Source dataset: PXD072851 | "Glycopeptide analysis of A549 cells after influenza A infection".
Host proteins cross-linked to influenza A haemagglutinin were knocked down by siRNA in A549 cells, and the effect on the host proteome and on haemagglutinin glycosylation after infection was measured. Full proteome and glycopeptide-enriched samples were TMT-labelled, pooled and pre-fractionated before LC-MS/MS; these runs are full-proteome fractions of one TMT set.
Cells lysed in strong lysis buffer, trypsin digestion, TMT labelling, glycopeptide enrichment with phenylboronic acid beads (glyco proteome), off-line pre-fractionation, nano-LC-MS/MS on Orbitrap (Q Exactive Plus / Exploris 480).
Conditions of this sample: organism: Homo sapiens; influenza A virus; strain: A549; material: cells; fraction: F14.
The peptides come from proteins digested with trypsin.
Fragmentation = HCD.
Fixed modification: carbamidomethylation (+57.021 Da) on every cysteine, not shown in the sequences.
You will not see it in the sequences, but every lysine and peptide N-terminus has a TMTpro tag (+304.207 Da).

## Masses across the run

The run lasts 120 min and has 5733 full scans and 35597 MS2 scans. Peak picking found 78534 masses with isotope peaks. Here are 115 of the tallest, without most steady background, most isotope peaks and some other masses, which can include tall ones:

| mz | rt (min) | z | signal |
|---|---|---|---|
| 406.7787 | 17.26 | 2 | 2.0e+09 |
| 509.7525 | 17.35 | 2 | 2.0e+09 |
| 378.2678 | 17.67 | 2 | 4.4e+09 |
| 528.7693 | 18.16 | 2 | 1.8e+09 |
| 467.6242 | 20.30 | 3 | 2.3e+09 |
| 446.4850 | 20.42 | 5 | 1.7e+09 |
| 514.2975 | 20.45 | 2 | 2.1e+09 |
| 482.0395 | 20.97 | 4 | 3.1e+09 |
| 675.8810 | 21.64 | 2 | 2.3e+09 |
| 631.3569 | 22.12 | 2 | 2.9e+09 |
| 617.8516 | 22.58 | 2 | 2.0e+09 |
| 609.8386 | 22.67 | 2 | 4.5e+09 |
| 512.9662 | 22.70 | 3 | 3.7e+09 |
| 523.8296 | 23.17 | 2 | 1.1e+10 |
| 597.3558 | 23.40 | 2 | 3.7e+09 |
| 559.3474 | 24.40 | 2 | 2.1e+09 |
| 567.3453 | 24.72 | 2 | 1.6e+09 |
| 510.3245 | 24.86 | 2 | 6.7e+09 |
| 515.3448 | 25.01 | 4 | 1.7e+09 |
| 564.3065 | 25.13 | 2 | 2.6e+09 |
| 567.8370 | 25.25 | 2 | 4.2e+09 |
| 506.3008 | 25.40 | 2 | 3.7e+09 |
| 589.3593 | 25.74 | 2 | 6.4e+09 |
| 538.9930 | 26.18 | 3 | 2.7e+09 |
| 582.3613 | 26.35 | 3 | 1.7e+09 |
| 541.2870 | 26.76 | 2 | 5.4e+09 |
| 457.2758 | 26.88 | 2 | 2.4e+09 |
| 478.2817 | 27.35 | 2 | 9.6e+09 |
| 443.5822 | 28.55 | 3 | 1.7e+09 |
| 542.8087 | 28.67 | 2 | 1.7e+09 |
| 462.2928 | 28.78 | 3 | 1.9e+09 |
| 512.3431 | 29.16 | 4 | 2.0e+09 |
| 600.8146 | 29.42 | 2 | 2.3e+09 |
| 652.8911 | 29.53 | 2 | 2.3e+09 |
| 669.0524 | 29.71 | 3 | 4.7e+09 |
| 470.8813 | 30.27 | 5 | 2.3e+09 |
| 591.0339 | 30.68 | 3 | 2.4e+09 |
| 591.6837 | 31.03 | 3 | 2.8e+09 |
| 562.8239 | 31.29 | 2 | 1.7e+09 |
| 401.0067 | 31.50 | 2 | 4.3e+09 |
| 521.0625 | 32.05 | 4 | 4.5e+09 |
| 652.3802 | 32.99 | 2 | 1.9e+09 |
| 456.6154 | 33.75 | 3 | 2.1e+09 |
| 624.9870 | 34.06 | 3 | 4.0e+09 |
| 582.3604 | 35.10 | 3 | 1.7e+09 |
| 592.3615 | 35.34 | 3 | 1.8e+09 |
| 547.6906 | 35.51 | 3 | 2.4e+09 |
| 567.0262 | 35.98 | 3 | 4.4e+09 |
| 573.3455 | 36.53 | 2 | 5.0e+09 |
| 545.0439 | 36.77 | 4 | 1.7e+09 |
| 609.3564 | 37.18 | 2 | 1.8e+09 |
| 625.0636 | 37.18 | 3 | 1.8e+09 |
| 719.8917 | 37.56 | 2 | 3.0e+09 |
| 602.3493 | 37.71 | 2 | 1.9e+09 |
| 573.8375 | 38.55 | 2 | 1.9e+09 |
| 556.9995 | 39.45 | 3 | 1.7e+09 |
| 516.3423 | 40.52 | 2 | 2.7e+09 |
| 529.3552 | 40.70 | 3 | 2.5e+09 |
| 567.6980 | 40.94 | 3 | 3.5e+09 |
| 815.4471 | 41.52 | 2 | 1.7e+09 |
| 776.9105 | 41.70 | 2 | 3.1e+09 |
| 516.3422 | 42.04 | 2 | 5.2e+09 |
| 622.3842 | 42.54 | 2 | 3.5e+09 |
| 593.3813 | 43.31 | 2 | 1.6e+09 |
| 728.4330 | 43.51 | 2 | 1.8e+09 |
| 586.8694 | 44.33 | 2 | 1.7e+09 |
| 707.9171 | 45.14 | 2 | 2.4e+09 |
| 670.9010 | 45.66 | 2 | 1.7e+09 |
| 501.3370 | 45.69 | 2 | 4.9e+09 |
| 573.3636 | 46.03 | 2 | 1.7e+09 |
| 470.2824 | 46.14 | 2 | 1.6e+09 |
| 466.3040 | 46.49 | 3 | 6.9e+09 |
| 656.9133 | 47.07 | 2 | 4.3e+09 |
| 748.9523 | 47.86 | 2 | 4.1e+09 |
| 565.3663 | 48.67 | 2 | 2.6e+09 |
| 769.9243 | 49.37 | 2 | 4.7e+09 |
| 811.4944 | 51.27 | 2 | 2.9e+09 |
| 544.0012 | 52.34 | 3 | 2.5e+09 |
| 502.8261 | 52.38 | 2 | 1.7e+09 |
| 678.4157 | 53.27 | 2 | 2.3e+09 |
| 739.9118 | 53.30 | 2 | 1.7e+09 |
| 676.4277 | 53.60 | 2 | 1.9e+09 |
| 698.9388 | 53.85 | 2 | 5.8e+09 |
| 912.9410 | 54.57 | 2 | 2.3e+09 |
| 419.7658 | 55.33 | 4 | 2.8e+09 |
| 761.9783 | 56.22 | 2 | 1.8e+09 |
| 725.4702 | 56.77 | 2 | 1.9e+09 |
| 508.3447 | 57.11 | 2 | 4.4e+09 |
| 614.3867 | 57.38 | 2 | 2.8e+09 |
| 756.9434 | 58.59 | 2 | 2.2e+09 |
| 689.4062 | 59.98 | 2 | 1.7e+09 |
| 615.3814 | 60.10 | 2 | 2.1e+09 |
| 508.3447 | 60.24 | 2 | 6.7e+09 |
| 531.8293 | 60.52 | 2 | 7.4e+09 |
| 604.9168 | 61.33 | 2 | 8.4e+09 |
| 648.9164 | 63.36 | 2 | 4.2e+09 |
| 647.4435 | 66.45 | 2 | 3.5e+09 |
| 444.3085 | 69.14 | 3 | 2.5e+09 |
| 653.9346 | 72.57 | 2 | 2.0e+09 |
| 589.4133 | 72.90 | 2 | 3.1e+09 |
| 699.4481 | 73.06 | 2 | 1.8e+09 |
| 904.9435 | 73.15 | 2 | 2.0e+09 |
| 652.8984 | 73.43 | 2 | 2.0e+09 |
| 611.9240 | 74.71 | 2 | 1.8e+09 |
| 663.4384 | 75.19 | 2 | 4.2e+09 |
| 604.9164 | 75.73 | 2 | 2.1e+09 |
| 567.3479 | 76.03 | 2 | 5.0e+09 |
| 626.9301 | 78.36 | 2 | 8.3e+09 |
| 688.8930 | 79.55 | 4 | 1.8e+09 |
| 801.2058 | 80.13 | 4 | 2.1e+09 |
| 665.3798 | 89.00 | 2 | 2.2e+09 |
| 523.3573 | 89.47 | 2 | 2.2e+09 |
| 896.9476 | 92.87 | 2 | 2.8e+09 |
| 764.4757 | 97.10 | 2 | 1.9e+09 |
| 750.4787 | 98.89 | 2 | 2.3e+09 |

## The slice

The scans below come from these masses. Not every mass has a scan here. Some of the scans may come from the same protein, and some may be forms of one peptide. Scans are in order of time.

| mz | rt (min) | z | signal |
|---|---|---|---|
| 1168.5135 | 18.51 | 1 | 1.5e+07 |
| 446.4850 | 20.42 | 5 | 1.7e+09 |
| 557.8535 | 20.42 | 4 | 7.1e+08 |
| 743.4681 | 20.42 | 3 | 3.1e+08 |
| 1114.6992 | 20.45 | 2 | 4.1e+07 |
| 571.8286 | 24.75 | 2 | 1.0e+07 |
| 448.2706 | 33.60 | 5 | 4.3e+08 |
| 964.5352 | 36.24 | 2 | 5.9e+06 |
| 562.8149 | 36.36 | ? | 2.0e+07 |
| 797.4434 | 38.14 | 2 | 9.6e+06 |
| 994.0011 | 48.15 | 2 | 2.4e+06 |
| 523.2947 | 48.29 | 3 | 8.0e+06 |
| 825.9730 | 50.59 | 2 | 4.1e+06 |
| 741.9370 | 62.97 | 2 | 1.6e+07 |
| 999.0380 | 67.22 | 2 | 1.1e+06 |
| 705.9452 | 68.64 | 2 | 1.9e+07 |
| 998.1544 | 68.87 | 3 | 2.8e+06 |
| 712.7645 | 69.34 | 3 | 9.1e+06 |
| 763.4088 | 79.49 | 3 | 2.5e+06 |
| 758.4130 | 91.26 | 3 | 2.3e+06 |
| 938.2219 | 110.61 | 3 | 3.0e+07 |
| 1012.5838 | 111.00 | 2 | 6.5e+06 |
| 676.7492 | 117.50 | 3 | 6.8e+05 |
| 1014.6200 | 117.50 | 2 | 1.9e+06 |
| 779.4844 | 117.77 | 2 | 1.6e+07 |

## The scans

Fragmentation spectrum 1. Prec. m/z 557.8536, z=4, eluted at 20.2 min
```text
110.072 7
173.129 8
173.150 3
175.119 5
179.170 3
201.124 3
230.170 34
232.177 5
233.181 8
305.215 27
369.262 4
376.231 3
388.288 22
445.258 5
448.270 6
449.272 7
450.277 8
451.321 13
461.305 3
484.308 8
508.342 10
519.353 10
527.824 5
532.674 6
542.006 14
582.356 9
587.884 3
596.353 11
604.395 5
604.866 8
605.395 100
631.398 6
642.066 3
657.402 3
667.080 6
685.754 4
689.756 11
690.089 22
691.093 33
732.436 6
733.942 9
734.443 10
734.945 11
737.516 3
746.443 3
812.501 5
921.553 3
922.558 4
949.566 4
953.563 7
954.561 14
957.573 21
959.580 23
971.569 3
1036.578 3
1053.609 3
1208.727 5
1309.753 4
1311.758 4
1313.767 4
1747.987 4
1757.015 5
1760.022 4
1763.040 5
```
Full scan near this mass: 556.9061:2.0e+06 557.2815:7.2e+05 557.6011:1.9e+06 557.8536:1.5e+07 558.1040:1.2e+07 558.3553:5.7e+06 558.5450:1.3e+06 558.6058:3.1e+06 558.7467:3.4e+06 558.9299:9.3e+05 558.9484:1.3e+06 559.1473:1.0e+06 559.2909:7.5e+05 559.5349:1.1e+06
Peaks accounted for: 451.321 = y1 +K, 508.342 = y2 +G, 605.395 = y3 +P, 519.353 = y4^2+ +K, 587.884 = y5^2+ +H, 631.398 = y6^2+ +S, 746.443 = y8^2+ +TE, 737.516 = b1 +K, 369.262 = b1^2+, 484.308 = b3^2+ +TE, 527.824 = b4^2+ +S, 596.353 = b5^2+ +H, 812.501 = b6^2+ +K, 542.006 = b6^3+, 657.402 = int(SHK), 110.072 = imm(H), 305.215 = tag ion
ID: KTESHKPGK [almost certain]

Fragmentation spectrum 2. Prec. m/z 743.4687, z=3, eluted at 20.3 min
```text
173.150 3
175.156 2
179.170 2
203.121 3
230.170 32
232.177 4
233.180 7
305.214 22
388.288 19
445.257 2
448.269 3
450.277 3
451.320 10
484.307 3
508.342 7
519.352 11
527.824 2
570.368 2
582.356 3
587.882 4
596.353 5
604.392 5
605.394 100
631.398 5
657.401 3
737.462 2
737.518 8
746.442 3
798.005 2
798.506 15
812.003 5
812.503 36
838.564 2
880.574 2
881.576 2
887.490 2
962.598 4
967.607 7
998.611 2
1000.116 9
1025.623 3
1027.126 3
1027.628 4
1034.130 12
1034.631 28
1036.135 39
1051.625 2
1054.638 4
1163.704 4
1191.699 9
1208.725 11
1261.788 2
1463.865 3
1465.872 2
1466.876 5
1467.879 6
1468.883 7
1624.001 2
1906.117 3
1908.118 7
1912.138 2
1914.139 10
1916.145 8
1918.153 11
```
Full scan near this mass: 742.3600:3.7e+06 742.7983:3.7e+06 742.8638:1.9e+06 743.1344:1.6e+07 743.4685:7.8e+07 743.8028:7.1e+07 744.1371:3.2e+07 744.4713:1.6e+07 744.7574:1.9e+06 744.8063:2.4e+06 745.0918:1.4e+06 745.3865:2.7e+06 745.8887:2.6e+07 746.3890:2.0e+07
Same neutral mass as scan 1, at another charge and at about the same time. Recurring here: that scan's b6^2+, y1, y2, y3, y4^2+, y5^2+, y6^2+ and y8^2+.
Peaks accounted for: 451.320 = y1 +K, 508.342 = y2 +G, 605.394 = y3 +P, 519.352 = y4^2+ +K, 587.882 = y5^2+ +H, 1261.788 = y6 +S, 631.398 = y6^2+, 746.442 = y8^2+ +TE, 737.518 = b1 +K, 838.564 = b2 +T, 967.607 = b3 +E, 484.307 = b3^2+, 1054.638 = b4 +S, 527.824 = b4^2+, 1191.699 = b5 +H, 596.353 = b5^2+, 1624.001 = b6 +K, 812.503 = b6^2+, 1163.704 = a5, 737.462 = precursor-18^3+, 570.368 = int(HK), 657.401 = int(SHK), 305.214 = tag ion
ID: KTESHKPGK [almost certain]

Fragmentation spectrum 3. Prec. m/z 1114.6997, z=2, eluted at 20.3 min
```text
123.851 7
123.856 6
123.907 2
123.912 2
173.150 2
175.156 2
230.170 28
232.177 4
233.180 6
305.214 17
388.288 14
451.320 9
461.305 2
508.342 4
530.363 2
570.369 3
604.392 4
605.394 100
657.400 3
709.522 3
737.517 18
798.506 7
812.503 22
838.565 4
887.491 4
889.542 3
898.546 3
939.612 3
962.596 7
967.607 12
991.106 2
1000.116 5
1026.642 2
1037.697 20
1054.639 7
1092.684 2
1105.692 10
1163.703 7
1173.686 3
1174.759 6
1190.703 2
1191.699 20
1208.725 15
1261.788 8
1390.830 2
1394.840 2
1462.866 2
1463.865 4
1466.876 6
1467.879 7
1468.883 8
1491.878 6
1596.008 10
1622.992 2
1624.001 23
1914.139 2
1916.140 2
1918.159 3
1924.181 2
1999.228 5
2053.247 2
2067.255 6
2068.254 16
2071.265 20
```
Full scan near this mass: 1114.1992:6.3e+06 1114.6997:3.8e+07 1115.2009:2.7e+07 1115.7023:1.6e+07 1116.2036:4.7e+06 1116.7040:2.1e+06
The same neutral mass as scan 1, at another charge and at about the same time. Recurring here: scan 1's b1, b6^2+, y1, y2 and y3.
Peaks accounted for: 451.320 = y1 +K, 508.342 = y2 +G, 605.394 = y3 +P, 1037.697 = y4 +K, 1174.759 = y5 +H, 1261.788 = y6 +S, 1390.830 = y7 +E, 1491.878 = y8 +T, 737.517 = b1 +K, 838.565 = b2 +T, 967.607 = b3 +E, 1054.639 = b4 +S, 1191.699 = b5 +H, 1624.001 = b6 +K, 812.503 = b6^2+, 889.542 = b8^2+ +PG, 1173.686 = b5-18, 709.522 = a1, 939.612 = a3, 1026.642 = a4, 1163.703 = a5, 1596.008 = a6, 1105.692 = precursor-18^2+, 530.363 = int(KP), 570.369 = int(HK), 657.400 = int(SHK), 305.214 = tag ion
ID: KTESHKPGK [almost certain]

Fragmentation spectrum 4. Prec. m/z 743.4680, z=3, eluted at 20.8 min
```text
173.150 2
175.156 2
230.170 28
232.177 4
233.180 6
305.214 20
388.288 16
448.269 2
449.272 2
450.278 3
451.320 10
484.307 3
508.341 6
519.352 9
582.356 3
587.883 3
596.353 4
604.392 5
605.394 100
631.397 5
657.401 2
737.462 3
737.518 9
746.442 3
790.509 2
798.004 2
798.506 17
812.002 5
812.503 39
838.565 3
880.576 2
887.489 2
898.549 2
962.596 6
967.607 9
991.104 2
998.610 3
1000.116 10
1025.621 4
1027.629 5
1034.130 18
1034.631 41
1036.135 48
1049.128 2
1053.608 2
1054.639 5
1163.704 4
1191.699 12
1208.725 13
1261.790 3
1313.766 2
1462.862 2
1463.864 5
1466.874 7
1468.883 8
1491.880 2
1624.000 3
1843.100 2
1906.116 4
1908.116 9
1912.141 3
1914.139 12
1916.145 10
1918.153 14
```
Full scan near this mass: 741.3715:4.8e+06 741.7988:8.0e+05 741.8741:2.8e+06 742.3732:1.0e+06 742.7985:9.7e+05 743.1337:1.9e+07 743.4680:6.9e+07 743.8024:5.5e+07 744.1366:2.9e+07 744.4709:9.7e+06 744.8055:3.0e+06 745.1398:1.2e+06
Same precursor as scan 2. Recurring here: that scan's y1, y2, y3, y4^2+, y5^2+, y6, y6^2+ and y8^2+.
Peaks accounted for: 451.320 = y1 +K, 508.341 = y2 +G, 605.394 = y3 +P, 519.352 = y4^2+ +K, 587.883 = y5^2+ +H, 1261.790 = y6 +S, 631.397 = y6^2+, 1491.880 = y8 +TE, 746.442 = y8^2+, 737.518 = b1 +K, 838.565 = b2 +T, 967.607 = b3 +E, 484.307 = b3^2+, 1054.639 = b4 +S, 1191.699 = b5 +H, 596.353 = b5^2+, 1624.000 = b6 +K, 812.503 = b6^2+, 1163.704 = a5, 737.462 = precursor-18^3+, 657.401 = int(SHK), 305.214 = tag ion
ID: KTESHKPGK [almost certain]

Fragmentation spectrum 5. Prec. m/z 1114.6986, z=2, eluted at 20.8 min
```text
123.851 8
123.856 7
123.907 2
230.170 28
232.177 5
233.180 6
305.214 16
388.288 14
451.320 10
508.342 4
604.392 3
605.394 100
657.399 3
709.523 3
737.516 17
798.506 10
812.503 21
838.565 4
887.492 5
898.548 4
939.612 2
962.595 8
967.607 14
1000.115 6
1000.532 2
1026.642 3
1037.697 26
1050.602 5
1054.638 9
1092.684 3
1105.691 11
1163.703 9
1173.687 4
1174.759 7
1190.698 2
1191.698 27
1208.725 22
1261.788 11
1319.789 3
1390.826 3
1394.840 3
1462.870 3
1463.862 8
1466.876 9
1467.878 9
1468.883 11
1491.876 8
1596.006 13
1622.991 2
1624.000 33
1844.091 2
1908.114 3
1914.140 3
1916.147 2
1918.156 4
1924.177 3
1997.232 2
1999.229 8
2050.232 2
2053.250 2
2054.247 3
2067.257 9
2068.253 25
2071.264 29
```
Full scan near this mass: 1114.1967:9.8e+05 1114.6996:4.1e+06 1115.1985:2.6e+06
The same neutral mass as scan 4, at another charge and at about the same time. The peaks in common include that scan's b5, b6, b6^2+, y1, y2, y3, y6 and y8.
Peaks accounted for: 451.320 = y1 +K, 508.342 = y2 +G, 605.394 = y3 +P, 1037.697 = y4 +K, 1174.759 = y5 +H, 1261.788 = y6 +S, 1390.826 = y7 +E, 1491.876 = y8 +T, 737.516 = b1 +K, 838.565 = b2 +T, 967.607 = b3 +E, 1054.638 = b4 +S, 1191.698 = b5 +H, 1624.000 = b6 +K, 812.503 = b6^2+, 1173.687 = b5-18, 709.523 = a1, 939.612 = a3, 1026.642 = a4, 1163.703 = a5, 1596.006 = a6, 1105.691 = precursor-18^2+, 657.399 = int(SHK), 305.214 = tag ion
ID: KTESHKPGK [almost certain]

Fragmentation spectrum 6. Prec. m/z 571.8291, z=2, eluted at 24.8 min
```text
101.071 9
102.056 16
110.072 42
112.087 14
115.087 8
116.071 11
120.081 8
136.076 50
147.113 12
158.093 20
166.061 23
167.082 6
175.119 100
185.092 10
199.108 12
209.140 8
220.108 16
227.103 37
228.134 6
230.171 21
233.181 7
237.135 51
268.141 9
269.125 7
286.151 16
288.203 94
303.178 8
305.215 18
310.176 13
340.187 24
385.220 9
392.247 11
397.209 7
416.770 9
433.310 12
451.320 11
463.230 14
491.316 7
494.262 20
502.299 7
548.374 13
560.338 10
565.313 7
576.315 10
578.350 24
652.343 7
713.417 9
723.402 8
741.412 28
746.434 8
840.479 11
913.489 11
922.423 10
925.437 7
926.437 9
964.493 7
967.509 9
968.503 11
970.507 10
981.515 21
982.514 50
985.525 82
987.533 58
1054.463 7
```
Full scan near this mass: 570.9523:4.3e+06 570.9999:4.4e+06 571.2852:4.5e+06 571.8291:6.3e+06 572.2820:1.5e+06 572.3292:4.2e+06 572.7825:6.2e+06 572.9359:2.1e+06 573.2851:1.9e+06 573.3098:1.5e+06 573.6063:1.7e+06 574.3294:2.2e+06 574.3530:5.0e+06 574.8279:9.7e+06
Peaks accounted for: 175.119 = y1 +R, 303.178 = y2 +Q, 565.313 = y4 +YV, 652.343 = y5 +S, 392.247 = b1 +S, 491.316 = b2 +V, 578.350 = b3 +S, 741.412 = b4 +Y, 840.479 = b5 +V, 158.093 = y1-17, 286.151 = y2-17, 385.220 = y3-17, 560.338 = b3-18, 723.402 = b4-18, 713.417 = a4, 101.071 = imm(Q), 112.087 = imm(R-17), 136.076 = imm(Y), 305.215 = tag ion
ID: SVSYVQR [almost certain]

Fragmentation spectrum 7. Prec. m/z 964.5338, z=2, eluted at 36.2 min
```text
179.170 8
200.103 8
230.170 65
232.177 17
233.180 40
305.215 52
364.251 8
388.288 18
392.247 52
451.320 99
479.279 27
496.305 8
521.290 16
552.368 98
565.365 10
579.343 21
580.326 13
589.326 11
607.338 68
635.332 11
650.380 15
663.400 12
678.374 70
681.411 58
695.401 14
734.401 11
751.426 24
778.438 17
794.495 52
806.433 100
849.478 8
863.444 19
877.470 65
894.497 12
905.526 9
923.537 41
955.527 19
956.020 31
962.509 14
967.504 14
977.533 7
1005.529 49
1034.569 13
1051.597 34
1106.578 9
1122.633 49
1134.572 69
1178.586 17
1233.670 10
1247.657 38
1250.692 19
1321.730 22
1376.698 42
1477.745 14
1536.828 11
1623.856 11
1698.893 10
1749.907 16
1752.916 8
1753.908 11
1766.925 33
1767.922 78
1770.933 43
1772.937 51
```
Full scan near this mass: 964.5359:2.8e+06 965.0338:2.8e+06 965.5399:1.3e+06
Peaks accounted for: 451.320 = y1 +K, 552.368 = y2 +T, 681.411 = y3 +E, 794.495 = y4 +L, 923.537 = y5 +E, 1051.597 = y6 +Q, 1122.633 = y7 +A, 1250.692 = y8 +Q, 1321.730 = y9 +A, 1536.828 = y11 +SQ, 392.247 = b1 +S, 479.279 = b2 +S, 607.338 = b3 +Q, 678.374 = b4 +A, 806.433 = b5 +Q, 877.470 = b6 +A, 1005.529 = b7 +Q, 1134.572 = b8 +E, 1247.657 = b9 +L, 1376.698 = b10 +E, 1477.745 = b11 +T, 663.400 = y3-18, 905.526 = y5-18, 1034.569 = y6-17, 1233.670 = y8-17, 589.326 = b3-18, 364.251 = a1, 579.343 = a3, 650.380 = a4, 778.438 = a5, 849.478 = a6, 977.533 = a7, 1106.578 = a8, 955.527 = precursor-18^2+, 956.020 = precursor-17^2+, 200.103 = int(QA), 305.215 = tag ion
ID: SSQAQAQELETK [almost certain]
Likely interfering peptide: TDNVEVTDGENK [z=2] - 521.290 = b2, 565.365 = y2, 635.332 = b3, 734.401 = b4, 751.426 = y4, 863.444 = b5, 962.509 = b6, 967.504 = y6, 1178.586 = b8

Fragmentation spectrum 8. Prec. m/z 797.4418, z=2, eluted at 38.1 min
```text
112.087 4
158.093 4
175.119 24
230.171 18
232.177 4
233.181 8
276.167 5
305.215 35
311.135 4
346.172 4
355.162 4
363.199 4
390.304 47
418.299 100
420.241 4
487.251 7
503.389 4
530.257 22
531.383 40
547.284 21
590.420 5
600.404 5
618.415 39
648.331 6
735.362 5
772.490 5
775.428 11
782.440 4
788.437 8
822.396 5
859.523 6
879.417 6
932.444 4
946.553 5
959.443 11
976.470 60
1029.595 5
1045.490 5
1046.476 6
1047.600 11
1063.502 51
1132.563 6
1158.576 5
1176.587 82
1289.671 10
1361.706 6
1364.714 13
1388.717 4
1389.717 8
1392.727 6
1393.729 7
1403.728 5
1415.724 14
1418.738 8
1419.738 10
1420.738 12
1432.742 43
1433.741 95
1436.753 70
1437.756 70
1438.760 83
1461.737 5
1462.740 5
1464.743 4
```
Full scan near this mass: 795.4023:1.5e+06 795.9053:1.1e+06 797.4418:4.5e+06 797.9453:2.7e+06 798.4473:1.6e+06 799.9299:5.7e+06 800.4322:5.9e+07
Peaks accounted for: 175.119 = y1 +R, 276.167 = y2 +T, 363.199 = y3 +S, 547.284 = y5 +PS, 648.331 = y6 +T, 735.362 = y7 +S, 822.396 = y8 +S, 879.417 = y9 +G, 976.470 = y10 +P, 1063.502 = y11 +S, 1176.587 = y12 +I, 418.299 = b1 +I, 531.383 = b2 +I, 618.415 = b3 +S, 772.490 = b5 +PG, 859.523 = b6 +S, 946.553 = b7 +S, 1047.600 = b8 +T, 158.093 = y1-17, 346.172 = y3-17, 530.257 = y5-17, 959.443 = y10-17, 1045.490 = y11-18, 1046.476 = y11-17, 1158.576 = y12-18, 600.404 = b3-18, 1029.595 = b8-18, 390.304 = a1, 503.389 = a2, 590.420 = a3, 788.437 = precursor-18^2+, 112.087 = imm(R-17), 305.215 = tag ion
ID: IISPGSSTPSSTR [almost certain]

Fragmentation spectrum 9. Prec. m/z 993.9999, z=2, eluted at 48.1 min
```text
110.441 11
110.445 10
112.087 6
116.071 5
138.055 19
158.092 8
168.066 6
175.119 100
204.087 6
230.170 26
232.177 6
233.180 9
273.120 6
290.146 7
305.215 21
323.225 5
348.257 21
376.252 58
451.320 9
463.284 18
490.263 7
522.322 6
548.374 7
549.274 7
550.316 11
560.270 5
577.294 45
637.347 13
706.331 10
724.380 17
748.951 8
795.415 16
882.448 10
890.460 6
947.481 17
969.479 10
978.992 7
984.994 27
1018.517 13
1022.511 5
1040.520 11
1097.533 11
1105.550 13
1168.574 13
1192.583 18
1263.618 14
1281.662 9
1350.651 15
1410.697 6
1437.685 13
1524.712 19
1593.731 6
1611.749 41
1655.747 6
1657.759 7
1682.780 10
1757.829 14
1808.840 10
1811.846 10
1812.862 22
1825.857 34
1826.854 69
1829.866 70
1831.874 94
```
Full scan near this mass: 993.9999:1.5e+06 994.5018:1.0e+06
Peaks accounted for: 175.119 = y1 +R, 290.146 = y2 +D, 490.263 = y4 +SL, 577.294 = y5 +S, 706.331 = y6 +E, 890.460 = y8 +AL, 947.481 = y9 +G, 1018.517 = y10 +A, 1105.550 = y11 +S, 1192.583 = y12 +S, 1263.618 = y13 +A, 1350.651 = y14 +S, 1437.685 = y15 +S, 1524.712 = y16 +S, 1611.749 = y17 +S, 376.252 = b1 +A, 463.284 = b2 +S, 550.316 = b3 +S, 637.347 = b4 +S, 724.380 = b5 +S, 795.415 = b6 +A, 882.448 = b7 +S, 969.479 = b8 +S, 1040.520 = b9 +A, 1097.533 = b10 +G, 1168.574 = b11 +A, 1281.662 = b12 +L, 1410.697 = b13 +E, 158.092 = y1-17, 273.120 = y2-17, 560.270 = y5-17, 1593.731 = y17-18, 1022.511 = b9-18, 348.257 = a1, 522.322 = a3, 984.994 = precursor-18^2+, 112.087 = imm(R-17), 305.215 = tag ion
ID: ASSSSASSAGALESSLDR [almost certain]

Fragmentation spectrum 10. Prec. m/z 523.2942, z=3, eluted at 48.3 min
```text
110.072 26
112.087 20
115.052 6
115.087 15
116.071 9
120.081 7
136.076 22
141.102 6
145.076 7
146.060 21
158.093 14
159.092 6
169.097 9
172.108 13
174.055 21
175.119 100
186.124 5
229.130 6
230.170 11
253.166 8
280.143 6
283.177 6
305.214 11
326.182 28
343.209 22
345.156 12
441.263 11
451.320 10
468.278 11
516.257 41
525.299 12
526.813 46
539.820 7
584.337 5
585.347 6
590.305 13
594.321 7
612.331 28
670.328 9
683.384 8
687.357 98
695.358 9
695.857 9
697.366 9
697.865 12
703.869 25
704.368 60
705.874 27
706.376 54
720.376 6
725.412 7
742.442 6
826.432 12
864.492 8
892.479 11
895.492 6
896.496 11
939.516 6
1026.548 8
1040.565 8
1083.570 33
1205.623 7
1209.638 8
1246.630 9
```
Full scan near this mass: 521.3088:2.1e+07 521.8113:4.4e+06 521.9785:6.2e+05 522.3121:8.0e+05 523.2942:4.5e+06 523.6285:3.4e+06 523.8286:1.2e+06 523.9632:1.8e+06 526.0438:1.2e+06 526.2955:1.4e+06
Peaks accounted for: 175.119 = y1 +R, 343.209 = y3 +PA, 172.108 = y3^2+, 590.305 = y5 +GW[+3.9949], 687.357 = y6 +P, 468.278 = b1 +Y, 525.299 = b2 +G, 612.331 = b3 +S, 725.412 = b4 +L, 441.263 = b5^2+ +R, 158.093 = y1-17, 229.130 = y2-17, 326.182 = y3-17, 516.257 = y4-17, 670.328 = y6-17, 826.432 = y7-17, 939.516 = y8-17, 1026.548 = y9-17, 1083.570 = y10-17, 594.321 = b3-18, 864.492 = b5-17, 584.337 = a3, 141.102 = int(PA-28), 169.097 = int(PA), 345.156 = int(PGW[+3.9949]), 112.087 = imm(R-17), 136.076 = imm(Y), 159.092 = imm(W), 305.214 = tag ion
ID: YGSLRPGW[+3.9949]PAR [highly likely]

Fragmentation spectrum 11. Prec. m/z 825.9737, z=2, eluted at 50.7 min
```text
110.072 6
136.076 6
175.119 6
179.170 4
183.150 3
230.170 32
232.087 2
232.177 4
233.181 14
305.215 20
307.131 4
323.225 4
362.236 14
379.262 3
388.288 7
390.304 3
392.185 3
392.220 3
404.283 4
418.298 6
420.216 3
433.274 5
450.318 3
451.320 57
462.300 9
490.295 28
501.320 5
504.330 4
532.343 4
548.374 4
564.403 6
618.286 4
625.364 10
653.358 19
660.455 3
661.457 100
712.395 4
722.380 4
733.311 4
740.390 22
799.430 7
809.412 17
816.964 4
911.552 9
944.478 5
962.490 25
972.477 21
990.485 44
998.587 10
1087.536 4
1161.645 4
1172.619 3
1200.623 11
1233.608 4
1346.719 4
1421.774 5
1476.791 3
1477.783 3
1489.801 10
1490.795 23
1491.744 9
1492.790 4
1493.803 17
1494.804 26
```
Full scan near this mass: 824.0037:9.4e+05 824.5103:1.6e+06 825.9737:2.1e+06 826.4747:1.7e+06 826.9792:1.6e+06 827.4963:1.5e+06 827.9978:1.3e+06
Peaks accounted for: 451.320 = y1 +K, 564.403 = y2 +I, 661.457 = y3 +P, 911.552 = y5 +SY, 998.587 = y6 +S, 1161.645 = y7 +Y, 362.236 = b1 +G, 490.295 = b2 +Q, 653.358 = b3 +Y, 740.390 = b4 +S, 990.485 = b6 +SY, 1087.536 = b7 +P, 1200.623 = b8 +I, 722.380 = b4-18, 809.412 = b5-18, 972.477 = b6-18, 462.300 = a2, 625.364 = a3, 712.395 = a4, 962.490 = a6, 816.964 = precursor-18^2+, 136.076 = imm(Y), 305.215 = tag ion
ID: GQYSSYPIK [almost certain]

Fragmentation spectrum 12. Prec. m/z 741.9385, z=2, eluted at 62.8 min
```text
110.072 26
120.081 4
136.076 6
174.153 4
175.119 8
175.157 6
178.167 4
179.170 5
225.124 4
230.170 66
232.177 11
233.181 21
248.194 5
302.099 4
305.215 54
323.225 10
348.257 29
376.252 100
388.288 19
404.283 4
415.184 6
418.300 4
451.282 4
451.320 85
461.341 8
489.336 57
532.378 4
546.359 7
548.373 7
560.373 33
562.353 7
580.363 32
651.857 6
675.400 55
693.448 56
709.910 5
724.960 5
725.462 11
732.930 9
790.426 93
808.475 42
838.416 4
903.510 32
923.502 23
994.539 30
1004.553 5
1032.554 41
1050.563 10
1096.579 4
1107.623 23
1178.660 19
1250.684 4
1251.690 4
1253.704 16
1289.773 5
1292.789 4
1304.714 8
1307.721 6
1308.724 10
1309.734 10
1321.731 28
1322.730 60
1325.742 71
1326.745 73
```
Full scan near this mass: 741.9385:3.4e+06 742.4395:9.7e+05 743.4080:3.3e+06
Peaks accounted for: 451.320 = y1 +K, 580.363 = y2 +E, 693.448 = y3 +L, 808.475 = y4 +D, 923.502 = y5 +D, 994.539 = y6 +A, 1107.623 = y7 +L, 376.252 = b1 +A, 489.336 = b2 +L, 560.373 = b3 +A, 675.400 = b4 +D, 790.426 = b5 +D, 903.510 = b6 +L, 1032.554 = b7 +E, 562.353 = y2-18, 348.257 = a1, 461.341 = a2, 532.378 = a3, 1004.553 = a7, 732.930 = precursor-18^2+, 302.099 = int(ADD), 415.184 = int(LADD), 305.215 = tag ion
ID: ALADDLEK [almost certain]

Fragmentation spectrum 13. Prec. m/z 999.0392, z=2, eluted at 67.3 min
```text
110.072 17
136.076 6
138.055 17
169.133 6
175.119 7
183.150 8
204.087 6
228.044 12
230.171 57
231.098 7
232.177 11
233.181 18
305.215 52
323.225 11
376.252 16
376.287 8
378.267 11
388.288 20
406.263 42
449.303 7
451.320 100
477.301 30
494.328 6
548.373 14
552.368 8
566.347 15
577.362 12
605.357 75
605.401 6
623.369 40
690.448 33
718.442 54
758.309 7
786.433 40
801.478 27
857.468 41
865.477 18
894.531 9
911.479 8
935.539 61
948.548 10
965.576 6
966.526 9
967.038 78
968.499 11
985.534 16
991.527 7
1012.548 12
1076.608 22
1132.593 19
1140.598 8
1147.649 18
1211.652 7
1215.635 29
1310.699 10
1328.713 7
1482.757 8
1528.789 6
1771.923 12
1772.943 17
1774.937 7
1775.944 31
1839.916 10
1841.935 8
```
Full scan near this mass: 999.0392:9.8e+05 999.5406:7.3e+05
Peaks accounted for: 451.320 = y1 +K, 566.347 = y2 +D, 623.369 = y3 +G, 786.433 = y4 +Y, 857.468 = y5 +A, 985.534 = y6 +Q, 1132.593 = y7 +F, 406.263 = b1 +T, 477.301 = b2 +A, 605.357 = b3 +Q, 718.442 = b4 +I, 865.477 = b5 +M[+15.9949], 1012.548 = b6 +F, 1140.598 = b7 +Q, 1211.652 = b8 +A, 968.499 = y6-17, 1215.635 = y8-64, 1328.713 = y9-64, 801.478 = b5-64, 948.548 = b6-64, 1076.608 = b7-64, 1147.649 = b8-64, 1310.699 = b9-64, 1482.757 = b11-64, 378.267 = a1, 449.303 = a2, 577.362 = a3, 690.448 = a4, 967.038 = precursor-64^2+, 136.076 = imm(Y), 305.215 = tag ion
ID: TAQIM[+15.9949]FQAYGDK [almost certain]

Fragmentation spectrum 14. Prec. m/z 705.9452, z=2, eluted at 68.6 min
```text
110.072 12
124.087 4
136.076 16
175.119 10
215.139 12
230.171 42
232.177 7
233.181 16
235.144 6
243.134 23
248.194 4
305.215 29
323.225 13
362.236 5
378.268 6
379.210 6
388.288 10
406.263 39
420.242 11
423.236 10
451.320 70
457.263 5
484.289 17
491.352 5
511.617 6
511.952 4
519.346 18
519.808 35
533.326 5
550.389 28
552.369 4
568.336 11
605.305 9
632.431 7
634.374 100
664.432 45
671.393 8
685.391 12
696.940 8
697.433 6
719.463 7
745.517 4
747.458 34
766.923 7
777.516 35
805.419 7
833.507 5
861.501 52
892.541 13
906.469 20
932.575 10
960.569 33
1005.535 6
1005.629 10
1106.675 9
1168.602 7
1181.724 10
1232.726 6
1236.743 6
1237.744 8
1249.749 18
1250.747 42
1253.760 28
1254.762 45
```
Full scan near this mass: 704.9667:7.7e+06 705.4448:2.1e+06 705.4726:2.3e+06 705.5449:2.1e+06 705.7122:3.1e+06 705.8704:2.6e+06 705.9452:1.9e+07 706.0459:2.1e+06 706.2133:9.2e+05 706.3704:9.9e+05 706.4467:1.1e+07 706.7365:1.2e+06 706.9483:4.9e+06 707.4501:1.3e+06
Peaks accounted for: 451.320 = y1 +K, 550.389 = y2 +V, 664.432 = y3 +N, 777.516 = y4 +I, 892.541 = y5 +D, 1005.629 = y6 +L, 406.263 = b1 +T, 519.346 = b2 +L, 634.374 = b3 +D, 747.458 = b4 +I, 861.501 = b5 +N, 960.569 = b6 +V, 378.268 = a1, 491.352 = a2, 719.463 = a4, 833.507 = a5, 932.575 = a6, 696.940 = precursor-18^2+, 697.433 = precursor-17^2+, 305.215 = tag ion
ID: TLDINVK [highly likely]

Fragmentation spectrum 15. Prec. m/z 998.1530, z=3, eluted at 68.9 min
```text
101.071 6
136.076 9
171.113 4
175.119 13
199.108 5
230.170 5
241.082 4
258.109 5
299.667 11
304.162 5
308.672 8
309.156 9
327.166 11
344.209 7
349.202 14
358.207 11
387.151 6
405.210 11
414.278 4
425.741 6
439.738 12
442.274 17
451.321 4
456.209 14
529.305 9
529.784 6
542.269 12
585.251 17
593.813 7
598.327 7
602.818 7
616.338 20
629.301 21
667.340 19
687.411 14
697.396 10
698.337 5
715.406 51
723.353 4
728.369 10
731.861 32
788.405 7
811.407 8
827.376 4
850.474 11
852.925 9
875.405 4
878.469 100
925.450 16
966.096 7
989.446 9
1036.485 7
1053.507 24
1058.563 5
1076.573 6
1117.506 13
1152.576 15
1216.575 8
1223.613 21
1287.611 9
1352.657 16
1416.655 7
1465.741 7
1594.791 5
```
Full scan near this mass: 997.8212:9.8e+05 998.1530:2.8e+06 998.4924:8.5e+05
Peaks accounted for: 175.119 = y1 +R, 304.162 = y2 +E, 405.210 = y3 +T, 542.269 = y4 +H, 629.301 = y5 +S, 728.369 = y6 +V, 875.405 = y7 +M[+15.9949], 989.446 = y8 +N, 1117.506 = y9 +Q, 1216.575 = y10 +V, 1287.611 = y11 +A, 1416.655 = y12 +E, 442.274 = b1 +H, 529.305 = b2 +S, 616.338 = b3 +S, 308.672 = b3^2+, 715.406 = b4 +V, 358.207 = b4^2+, 878.469 = b5 +Y, 439.738 = b5^2+, 1076.573 = b7 +PT, 602.818 = b8^2+ +Q, 667.340 = b9^2+ +E, 731.861 = b10^2+ +E, 788.405 = b11^2+ +L, 852.925 = b12^2+ +E, 811.407 = y7-64, 925.450 = y8-64, 1053.507 = y9-64, 1152.576 = y10-64, 1223.613 = y11-64, 1352.657 = y12-64, 1465.741 = y13-64, 1594.791 = y14-64, 598.327 = b3-18, 299.667 = b3-18^2+, 697.396 = b4-18, 349.202 = b4-18^2+, 1058.563 = b7-18, 529.784 = b7-18^2+, 593.813 = b8-18^2+, 723.353 = b10-17^2+, 414.278 = a1, 687.411 = a4, 850.474 = a5, 171.113 = int(AV), 199.108 = int(PT), 258.109 = int(QE), 309.156 = int(PTQ-18), 327.166 = int(PTQ), 387.151 = int(QEE), 456.209 = int(PTQE), 585.251 = int(PTQEE), 698.337 = int(PTQEEL), 101.071 = imm(Q), 136.076 = imm(Y)
ID: HSSVYPTQEELEAVQNM[+15.9949]VSHTER at M+1 [almost certain]

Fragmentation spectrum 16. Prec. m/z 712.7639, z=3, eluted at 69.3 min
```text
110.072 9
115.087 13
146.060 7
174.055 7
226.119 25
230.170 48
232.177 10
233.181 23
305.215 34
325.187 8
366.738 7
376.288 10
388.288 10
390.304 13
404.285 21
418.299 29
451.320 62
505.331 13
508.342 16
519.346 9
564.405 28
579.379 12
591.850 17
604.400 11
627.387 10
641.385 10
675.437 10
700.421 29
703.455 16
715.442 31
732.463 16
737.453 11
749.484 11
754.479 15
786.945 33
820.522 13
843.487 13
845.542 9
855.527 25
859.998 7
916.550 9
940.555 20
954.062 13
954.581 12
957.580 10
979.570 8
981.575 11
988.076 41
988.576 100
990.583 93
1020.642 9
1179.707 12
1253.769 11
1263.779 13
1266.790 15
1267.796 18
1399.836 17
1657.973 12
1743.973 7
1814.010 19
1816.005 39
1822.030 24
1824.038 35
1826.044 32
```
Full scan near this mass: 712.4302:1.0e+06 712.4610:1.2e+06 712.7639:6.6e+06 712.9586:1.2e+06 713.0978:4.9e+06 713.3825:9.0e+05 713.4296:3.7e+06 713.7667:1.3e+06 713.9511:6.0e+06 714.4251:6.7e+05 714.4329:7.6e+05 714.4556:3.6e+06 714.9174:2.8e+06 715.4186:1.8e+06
Peaks accounted for: 451.320 = y1 +K, 564.405 = y2 +L, 754.479 = y3 +W[+3.9949], 855.527 = y4 +T, 1179.707 = y7 +PQV, 859.998 = y12^2+, 418.299 = b1 +I, 519.346 = b2 +T, 732.463 = b4 +GR, 366.738 = b4^2+, 957.580 = b6 +PQ, 591.850 = b8^2+ +PQ, 641.385 = b9^2+ +V, 786.945 = b11^2+ +TW[+3.9949], 843.487 = b12^2+ +L, 737.453 = y3-17, 715.442 = b4-17, 940.555 = b6-17, 390.304 = a1, 325.187 = int(PQV), 305.215 = tag ion
ID: ITGRPQPQVTW[+3.9949]LK [highly likely]

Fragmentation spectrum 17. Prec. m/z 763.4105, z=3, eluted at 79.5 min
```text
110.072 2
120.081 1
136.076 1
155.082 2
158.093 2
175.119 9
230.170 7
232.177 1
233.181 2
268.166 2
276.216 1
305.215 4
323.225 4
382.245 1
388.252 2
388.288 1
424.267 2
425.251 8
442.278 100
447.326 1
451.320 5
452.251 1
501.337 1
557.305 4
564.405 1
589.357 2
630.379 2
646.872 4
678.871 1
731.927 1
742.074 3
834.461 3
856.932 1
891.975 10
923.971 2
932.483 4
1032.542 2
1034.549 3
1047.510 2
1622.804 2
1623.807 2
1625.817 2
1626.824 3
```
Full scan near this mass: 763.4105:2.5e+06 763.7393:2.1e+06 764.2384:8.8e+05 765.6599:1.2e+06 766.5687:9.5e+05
Peaks accounted for: 175.119 = y1 +R, 442.278 = y4 +PGL, 557.305 = y5 +D, 932.483 = y8 +FLD, 1047.510 = y9 +D, 452.251 = b1 +M[+15.9949], 678.871 = b6^2+, 923.971 = b10^2+, 158.093 = y1-17, 424.267 = y4-18, 425.251 = y4-17, 501.337 = b2-64, 630.379 = b3-64, 742.074 = precursor-64^3+, 155.082 = int(PG), 268.166 = int(PGL), 120.081 = imm(F), 305.215 = tag ion
ID: M[+15.9949]LEKDDFLDDPGLR [highly likely]

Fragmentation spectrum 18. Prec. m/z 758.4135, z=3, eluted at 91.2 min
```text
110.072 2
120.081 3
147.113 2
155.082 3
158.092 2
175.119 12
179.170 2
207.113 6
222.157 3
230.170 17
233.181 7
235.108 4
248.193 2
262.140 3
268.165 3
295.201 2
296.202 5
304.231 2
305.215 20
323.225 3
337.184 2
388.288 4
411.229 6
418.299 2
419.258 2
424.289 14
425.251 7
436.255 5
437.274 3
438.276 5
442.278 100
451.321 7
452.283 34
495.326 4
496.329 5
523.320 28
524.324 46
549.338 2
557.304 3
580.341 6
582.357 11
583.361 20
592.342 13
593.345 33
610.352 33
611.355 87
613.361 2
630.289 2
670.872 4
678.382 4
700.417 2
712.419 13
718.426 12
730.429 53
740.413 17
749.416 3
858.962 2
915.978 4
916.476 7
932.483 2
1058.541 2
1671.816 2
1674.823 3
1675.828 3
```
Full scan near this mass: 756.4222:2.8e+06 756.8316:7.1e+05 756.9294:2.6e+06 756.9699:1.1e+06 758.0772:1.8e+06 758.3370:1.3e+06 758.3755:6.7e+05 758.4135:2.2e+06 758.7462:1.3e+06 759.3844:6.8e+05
Peaks accounted for: 175.119 = y1 +R, 442.278 = y4 +PGL, 557.304 = y5 +D, 932.483 = y8 +FLD, 436.255 = b1 +M, 549.338 = b2 +L, 678.382 = b3 +E, 613.361 = b5^2+ +KD, 670.872 = b6^2+ +D, 915.978 = b10^2+, 158.092 = y1-17, 425.251 = y4-17, 268.165 = int(PGL), 120.081 = imm(F), 305.215 = tag ion, 916.476 = b10^2+ 13C
ID: MLEKDDFLDDPGLR at M+1 [almost certain]

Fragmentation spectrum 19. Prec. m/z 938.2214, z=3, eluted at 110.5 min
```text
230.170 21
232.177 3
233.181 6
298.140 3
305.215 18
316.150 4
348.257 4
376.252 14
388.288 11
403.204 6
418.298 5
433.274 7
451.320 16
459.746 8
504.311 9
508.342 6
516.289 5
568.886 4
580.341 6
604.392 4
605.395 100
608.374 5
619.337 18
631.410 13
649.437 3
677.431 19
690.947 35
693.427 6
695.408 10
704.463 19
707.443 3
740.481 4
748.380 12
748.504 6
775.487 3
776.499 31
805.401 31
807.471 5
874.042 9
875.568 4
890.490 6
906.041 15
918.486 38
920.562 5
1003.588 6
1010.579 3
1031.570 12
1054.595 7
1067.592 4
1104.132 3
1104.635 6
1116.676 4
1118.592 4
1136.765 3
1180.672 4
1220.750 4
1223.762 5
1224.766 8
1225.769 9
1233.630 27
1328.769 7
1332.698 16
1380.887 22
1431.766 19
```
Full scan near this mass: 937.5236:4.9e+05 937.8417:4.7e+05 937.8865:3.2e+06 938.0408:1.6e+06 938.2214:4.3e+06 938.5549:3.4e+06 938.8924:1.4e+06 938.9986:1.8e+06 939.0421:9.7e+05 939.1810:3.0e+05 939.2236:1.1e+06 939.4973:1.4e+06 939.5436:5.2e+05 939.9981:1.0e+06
Peaks accounted for: 451.320 = y1 +K, 508.342 = y2 +G, 605.395 = y3 +P, 704.463 = y4 +V, 1136.765 = y5 +K, 568.886 = y5^2+, 1380.887 = y7 +PF, 690.947 = y7^2+, 740.481 = y8^2+ +V, 376.252 = b1 +A, 504.311 = b2 +Q, 619.337 = b3 +D, 748.380 = b4 +E, 805.401 = b5 +G, 918.486 = b6 +L, 1031.570 = b7 +L, 1118.592 = b8 +S, 1233.630 = b9 +D, 1332.698 = b10 +V, 1431.766 = b11 +V, 1054.595 = b14^2+ +PFK, 1104.132 = b15^2+ +V, 348.257 = a1, 890.490 = a6, 298.140 = int(LSD-18), 316.150 = int(LSD), 677.431 = int(PFK), 776.499 = int(VPFK), 305.215 = tag ion, 1104.635 = b15^2+ 13C
ID: AQDEGLLSDVVPFKVPGK at M+1 [almost certain]

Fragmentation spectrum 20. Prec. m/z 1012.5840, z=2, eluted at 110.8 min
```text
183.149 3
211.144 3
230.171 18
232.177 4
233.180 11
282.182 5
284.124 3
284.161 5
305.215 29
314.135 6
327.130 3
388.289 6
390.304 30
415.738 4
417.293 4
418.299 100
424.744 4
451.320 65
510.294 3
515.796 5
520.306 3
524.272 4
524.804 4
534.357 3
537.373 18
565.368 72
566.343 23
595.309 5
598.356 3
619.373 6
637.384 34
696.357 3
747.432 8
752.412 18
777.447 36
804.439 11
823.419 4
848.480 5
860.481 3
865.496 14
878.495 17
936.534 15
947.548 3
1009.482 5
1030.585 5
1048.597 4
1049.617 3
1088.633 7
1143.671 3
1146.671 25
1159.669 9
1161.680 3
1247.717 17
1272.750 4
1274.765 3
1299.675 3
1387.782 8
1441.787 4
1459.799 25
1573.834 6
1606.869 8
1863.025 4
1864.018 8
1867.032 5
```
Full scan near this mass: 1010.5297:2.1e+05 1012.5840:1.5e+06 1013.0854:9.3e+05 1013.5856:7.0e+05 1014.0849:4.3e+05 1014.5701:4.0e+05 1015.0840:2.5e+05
Peaks accounted for: 451.320 = y1 +K, 566.343 = y2 +N[+0.9840], 637.384 = y3 +A, 752.412 = y4 +D, 865.496 = y5 +L, 936.534 = y6 +A, 1049.617 = y7 +L, 1146.671 = y8 +P, 1247.717 = y9 +T, 1459.799 = y11 +PD, 1606.869 = y12 +F, 418.299 = b1 +L, 565.368 = b2 +F, 777.447 = b4 +PD, 878.495 = b5 +T, 1088.633 = b7 +PL, 1159.669 = b8 +A, 1272.750 = b9 +L, 1387.782 = b10 +D, 1573.834 = b12 +AN[+0.9840], 619.373 = y3-18, 1441.787 = y11-18, 860.481 = b5-18, 390.304 = a1, 537.373 = a2, 183.149 = int(PL-28), 211.144 = int(PL), 282.182 = int(PLA), 314.135 = int(PDT), 510.294 = int(PLALD), 524.272 = int(PDTPL), 595.309 = int(PDTPLA), 305.215 = tag ion
ID: LFPDTPLALDAN[+0.9840]K [almost certain]

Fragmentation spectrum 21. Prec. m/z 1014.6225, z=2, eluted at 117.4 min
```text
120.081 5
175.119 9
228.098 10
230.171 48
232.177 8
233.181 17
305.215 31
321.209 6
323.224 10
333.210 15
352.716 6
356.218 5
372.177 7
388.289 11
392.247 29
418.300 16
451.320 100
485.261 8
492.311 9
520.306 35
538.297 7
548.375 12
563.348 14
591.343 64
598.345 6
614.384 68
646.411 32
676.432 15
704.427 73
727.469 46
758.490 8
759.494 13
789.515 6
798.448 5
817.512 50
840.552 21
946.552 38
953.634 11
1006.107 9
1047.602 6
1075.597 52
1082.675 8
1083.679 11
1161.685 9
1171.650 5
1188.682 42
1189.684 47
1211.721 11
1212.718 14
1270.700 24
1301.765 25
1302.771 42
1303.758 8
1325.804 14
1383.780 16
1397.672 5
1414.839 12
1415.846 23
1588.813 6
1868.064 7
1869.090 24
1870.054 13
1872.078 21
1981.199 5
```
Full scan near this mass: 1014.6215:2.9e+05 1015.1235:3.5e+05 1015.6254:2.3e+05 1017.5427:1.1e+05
Peaks accounted for: 451.320 = y1 +K, 614.384 = y2 +Y, 727.469 = y3 +L, 840.552 = y4 +L, 953.634 = y5 +L, 1082.675 = y6 +E, 1211.721 = y7 +E, 392.247 = b1 +S, 520.306 = b2 +Q, 591.343 = b3 +A, 704.427 = b4 +L, 817.512 = b5 +I, 946.552 = b6 +E, 1075.597 = b7 +E, 1188.682 = b8 +L, 1301.765 = b9 +L, 1414.839 = b10 +L, 1171.650 = b8-17, 492.311 = a2, 563.348 = a3, 676.432 = a4, 789.515 = a5, 1047.602 = a7, 1006.107 = precursor-17^2+, 356.218 = int(LIE), 372.177 = int(IEE), 485.261 = int(LIEE), 305.215 = tag ion, 1189.684 = b8 13C, 1212.718 = y7 13C
ID: SQALIEELLLYK [highly likely]

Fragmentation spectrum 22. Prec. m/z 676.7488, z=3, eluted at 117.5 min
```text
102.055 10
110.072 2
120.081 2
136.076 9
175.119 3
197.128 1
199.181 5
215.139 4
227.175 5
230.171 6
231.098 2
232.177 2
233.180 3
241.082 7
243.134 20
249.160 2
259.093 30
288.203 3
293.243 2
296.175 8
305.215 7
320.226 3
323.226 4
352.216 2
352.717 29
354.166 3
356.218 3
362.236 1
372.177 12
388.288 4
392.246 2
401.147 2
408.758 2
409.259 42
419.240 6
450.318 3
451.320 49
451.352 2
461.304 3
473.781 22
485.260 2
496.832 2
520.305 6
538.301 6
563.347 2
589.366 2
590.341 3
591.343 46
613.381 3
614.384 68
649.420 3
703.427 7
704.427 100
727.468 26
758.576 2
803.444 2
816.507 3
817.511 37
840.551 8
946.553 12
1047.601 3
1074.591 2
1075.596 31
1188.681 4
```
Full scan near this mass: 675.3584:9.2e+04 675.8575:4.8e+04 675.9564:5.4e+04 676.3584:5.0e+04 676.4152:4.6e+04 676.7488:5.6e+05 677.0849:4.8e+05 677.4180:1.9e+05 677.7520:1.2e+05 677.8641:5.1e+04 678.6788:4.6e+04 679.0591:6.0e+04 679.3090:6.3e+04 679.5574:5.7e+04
Same neutral mass as scan 21, in a different charge state and at about the same time. The peaks in common include scan 21's b5, b6, b7, b8, y1, y2, y3 and y4.
Peaks accounted for: 451.320 = y1 +K, 614.384 = y2 +Y, 727.468 = y3 +L, 840.551 = y4 +L, 392.246 = b1 +S, 520.305 = b2 +Q, 591.343 = b3 +A, 704.427 = b4 +L, 817.511 = b5 +I, 946.553 = b6 +E, 1075.596 = b7 +E, 1188.681 = b8 +L, 563.347 = a3, 1047.601 = a7, 199.181 = int(LI-28), 215.139 = int(IE-28), 227.175 = int(LI), 231.098 = int(EE-28), 241.082 = int(EE-18), 243.134 = int(IE), 259.093 = int(EE), 354.166 = int(IEE-18), 356.218 = int(LIE), 372.177 = int(IEE), 485.260 = int(LIEE), 102.055 = imm(E), 136.076 = imm(Y), 305.215 = tag ion
ID: SQALIEELLLYK [almost certain]

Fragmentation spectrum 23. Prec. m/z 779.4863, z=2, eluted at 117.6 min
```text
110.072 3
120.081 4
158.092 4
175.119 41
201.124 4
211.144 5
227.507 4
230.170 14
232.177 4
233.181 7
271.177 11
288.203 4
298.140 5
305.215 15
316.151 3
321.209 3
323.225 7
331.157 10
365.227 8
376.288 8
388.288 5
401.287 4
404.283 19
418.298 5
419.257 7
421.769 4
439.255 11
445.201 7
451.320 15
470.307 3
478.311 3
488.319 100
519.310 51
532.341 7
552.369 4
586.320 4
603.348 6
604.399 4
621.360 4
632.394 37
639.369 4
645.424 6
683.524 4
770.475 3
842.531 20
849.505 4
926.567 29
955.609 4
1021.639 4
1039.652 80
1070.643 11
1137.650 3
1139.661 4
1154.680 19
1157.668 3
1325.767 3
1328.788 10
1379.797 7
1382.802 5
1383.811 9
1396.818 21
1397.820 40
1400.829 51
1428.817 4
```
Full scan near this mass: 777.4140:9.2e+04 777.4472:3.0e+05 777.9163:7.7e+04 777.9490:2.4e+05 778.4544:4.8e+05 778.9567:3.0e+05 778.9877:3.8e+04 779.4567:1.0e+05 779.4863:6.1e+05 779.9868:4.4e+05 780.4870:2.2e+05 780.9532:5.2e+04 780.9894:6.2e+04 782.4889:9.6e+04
Peaks accounted for: 175.119 = y1 +R, 288.203 = y2 +I, 401.287 = y3 +L, 488.319 = y4 +S, 603.348 = y5 +D, 926.567 = y8 +PLI, 1039.652 = y9 +L, 1154.680 = y10 +D, 404.283 = b1 +V, 519.310 = b2 +D, 632.394 = b3 +L, 842.531 = b5 +PL, 955.609 = b6 +I, 1070.643 = b7 +D, 1157.668 = b8 +S, 158.092 = y1-17, 271.177 = y2-17, 470.307 = y4-18, 586.320 = y5-17, 1021.639 = y9-18, 1137.650 = y10-17, 1139.661 = b8-18, 376.288 = a1, 604.399 = a3, 770.475 = precursor-18^2+, 201.124 = int(SL), 211.144 = int(LP), 298.140 = int(IDS-18), 316.151 = int(IDS), 439.255 = int(DLPL), 639.369 = int(PLIDSL), 305.215 = tag ion
ID: VDLPLIDSLIR [highly likely]

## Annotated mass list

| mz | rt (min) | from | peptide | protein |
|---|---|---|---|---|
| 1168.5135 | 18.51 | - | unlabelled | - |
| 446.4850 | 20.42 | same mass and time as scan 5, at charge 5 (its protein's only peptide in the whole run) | KTESHKPGK | H2AC21 (rests on one peptide) |
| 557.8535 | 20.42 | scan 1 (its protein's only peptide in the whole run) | KTESHKPGK | H2AC21 (rests on one peptide) |
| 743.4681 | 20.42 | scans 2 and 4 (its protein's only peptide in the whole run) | KTESHKPGK | H2AC21 (rests on one peptide) |
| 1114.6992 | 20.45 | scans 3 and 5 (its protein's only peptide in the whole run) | KTESHKPGK | H2AC21 (rests on one peptide) |
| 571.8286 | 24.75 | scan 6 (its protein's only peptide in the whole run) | SVSYVQR | ITFG2 (rests on one peptide) |
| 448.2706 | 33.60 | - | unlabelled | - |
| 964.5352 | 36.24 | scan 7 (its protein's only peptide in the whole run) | SSQAQAQELETK | SLC29A2 (rests on one peptide) |
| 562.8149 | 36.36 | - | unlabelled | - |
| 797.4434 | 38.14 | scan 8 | IISPGSSTPSSTR | RPRD2 |
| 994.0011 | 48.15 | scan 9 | ASSSSASSAGALESSLDR | RPRD2 |
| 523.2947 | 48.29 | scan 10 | YGSLRPGW[+3.9949]PAR | MYLK |
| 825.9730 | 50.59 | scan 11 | GQYSSYPIK | SEC61A2 |
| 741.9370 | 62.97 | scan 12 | ALADDLEK | SAAL1 |
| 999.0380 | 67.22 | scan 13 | TAQIM[+15.9949]FQAYGDK | ACACA |
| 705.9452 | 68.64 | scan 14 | TLDINVK | - |
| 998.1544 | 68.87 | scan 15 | HSSVYPTQEELEAVQNM[+15.9949]VSHTER at M+1 | ILF3 |
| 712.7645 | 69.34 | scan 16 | ITGRPQPQVTW[+3.9949]LK | MYLK |
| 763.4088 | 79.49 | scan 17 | M[+15.9949]LEKDDFLDDPGLR | POLR3D |
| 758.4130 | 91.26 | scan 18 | MLEKDDFLDDPGLR at M+1 | POLR3D |
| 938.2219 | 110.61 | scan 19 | AQDEGLLSDVVPFKVPGK at M+1 | HADHB |
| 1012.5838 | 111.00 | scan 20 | LFPDTPLALDAN[+0.9840]K | ILF3 |
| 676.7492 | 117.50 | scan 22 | SQALIEELLLYK | RPRD2 |
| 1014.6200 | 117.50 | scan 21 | SQALIEELLLYK | RPRD2 |
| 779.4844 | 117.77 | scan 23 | VDLPLIDSLIR | SAAL1 |

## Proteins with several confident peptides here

- Scans 8, 9, 21 and 22: 3 peptides of Regulation of nuclear pre-mRNA domain-containing protein 2 (RPRD2, Q5VT52). These scans cover residues 12-29, 190-201 and 756-768 of its 1461 residues.
- Scans 10 and 16: 2 peptides of Myosin light chain kinase, smooth muscle (MYLK, Q15746). These scans cover residues 184-196 and 846-856 of its 1914 residues.
- Scans 12 and 23: 2 peptides of Protein SAAL1 (SAAL1, Q96ER3). These scans cover residues 348-358 and 458-465 of its 474 residues.
- Scans 15 and 20: 2 peptides of Interleukin enhancer-binding factor 3 (ILF3, Q12906). These scans cover residues 18-40 and 588-600 of its 894 residues.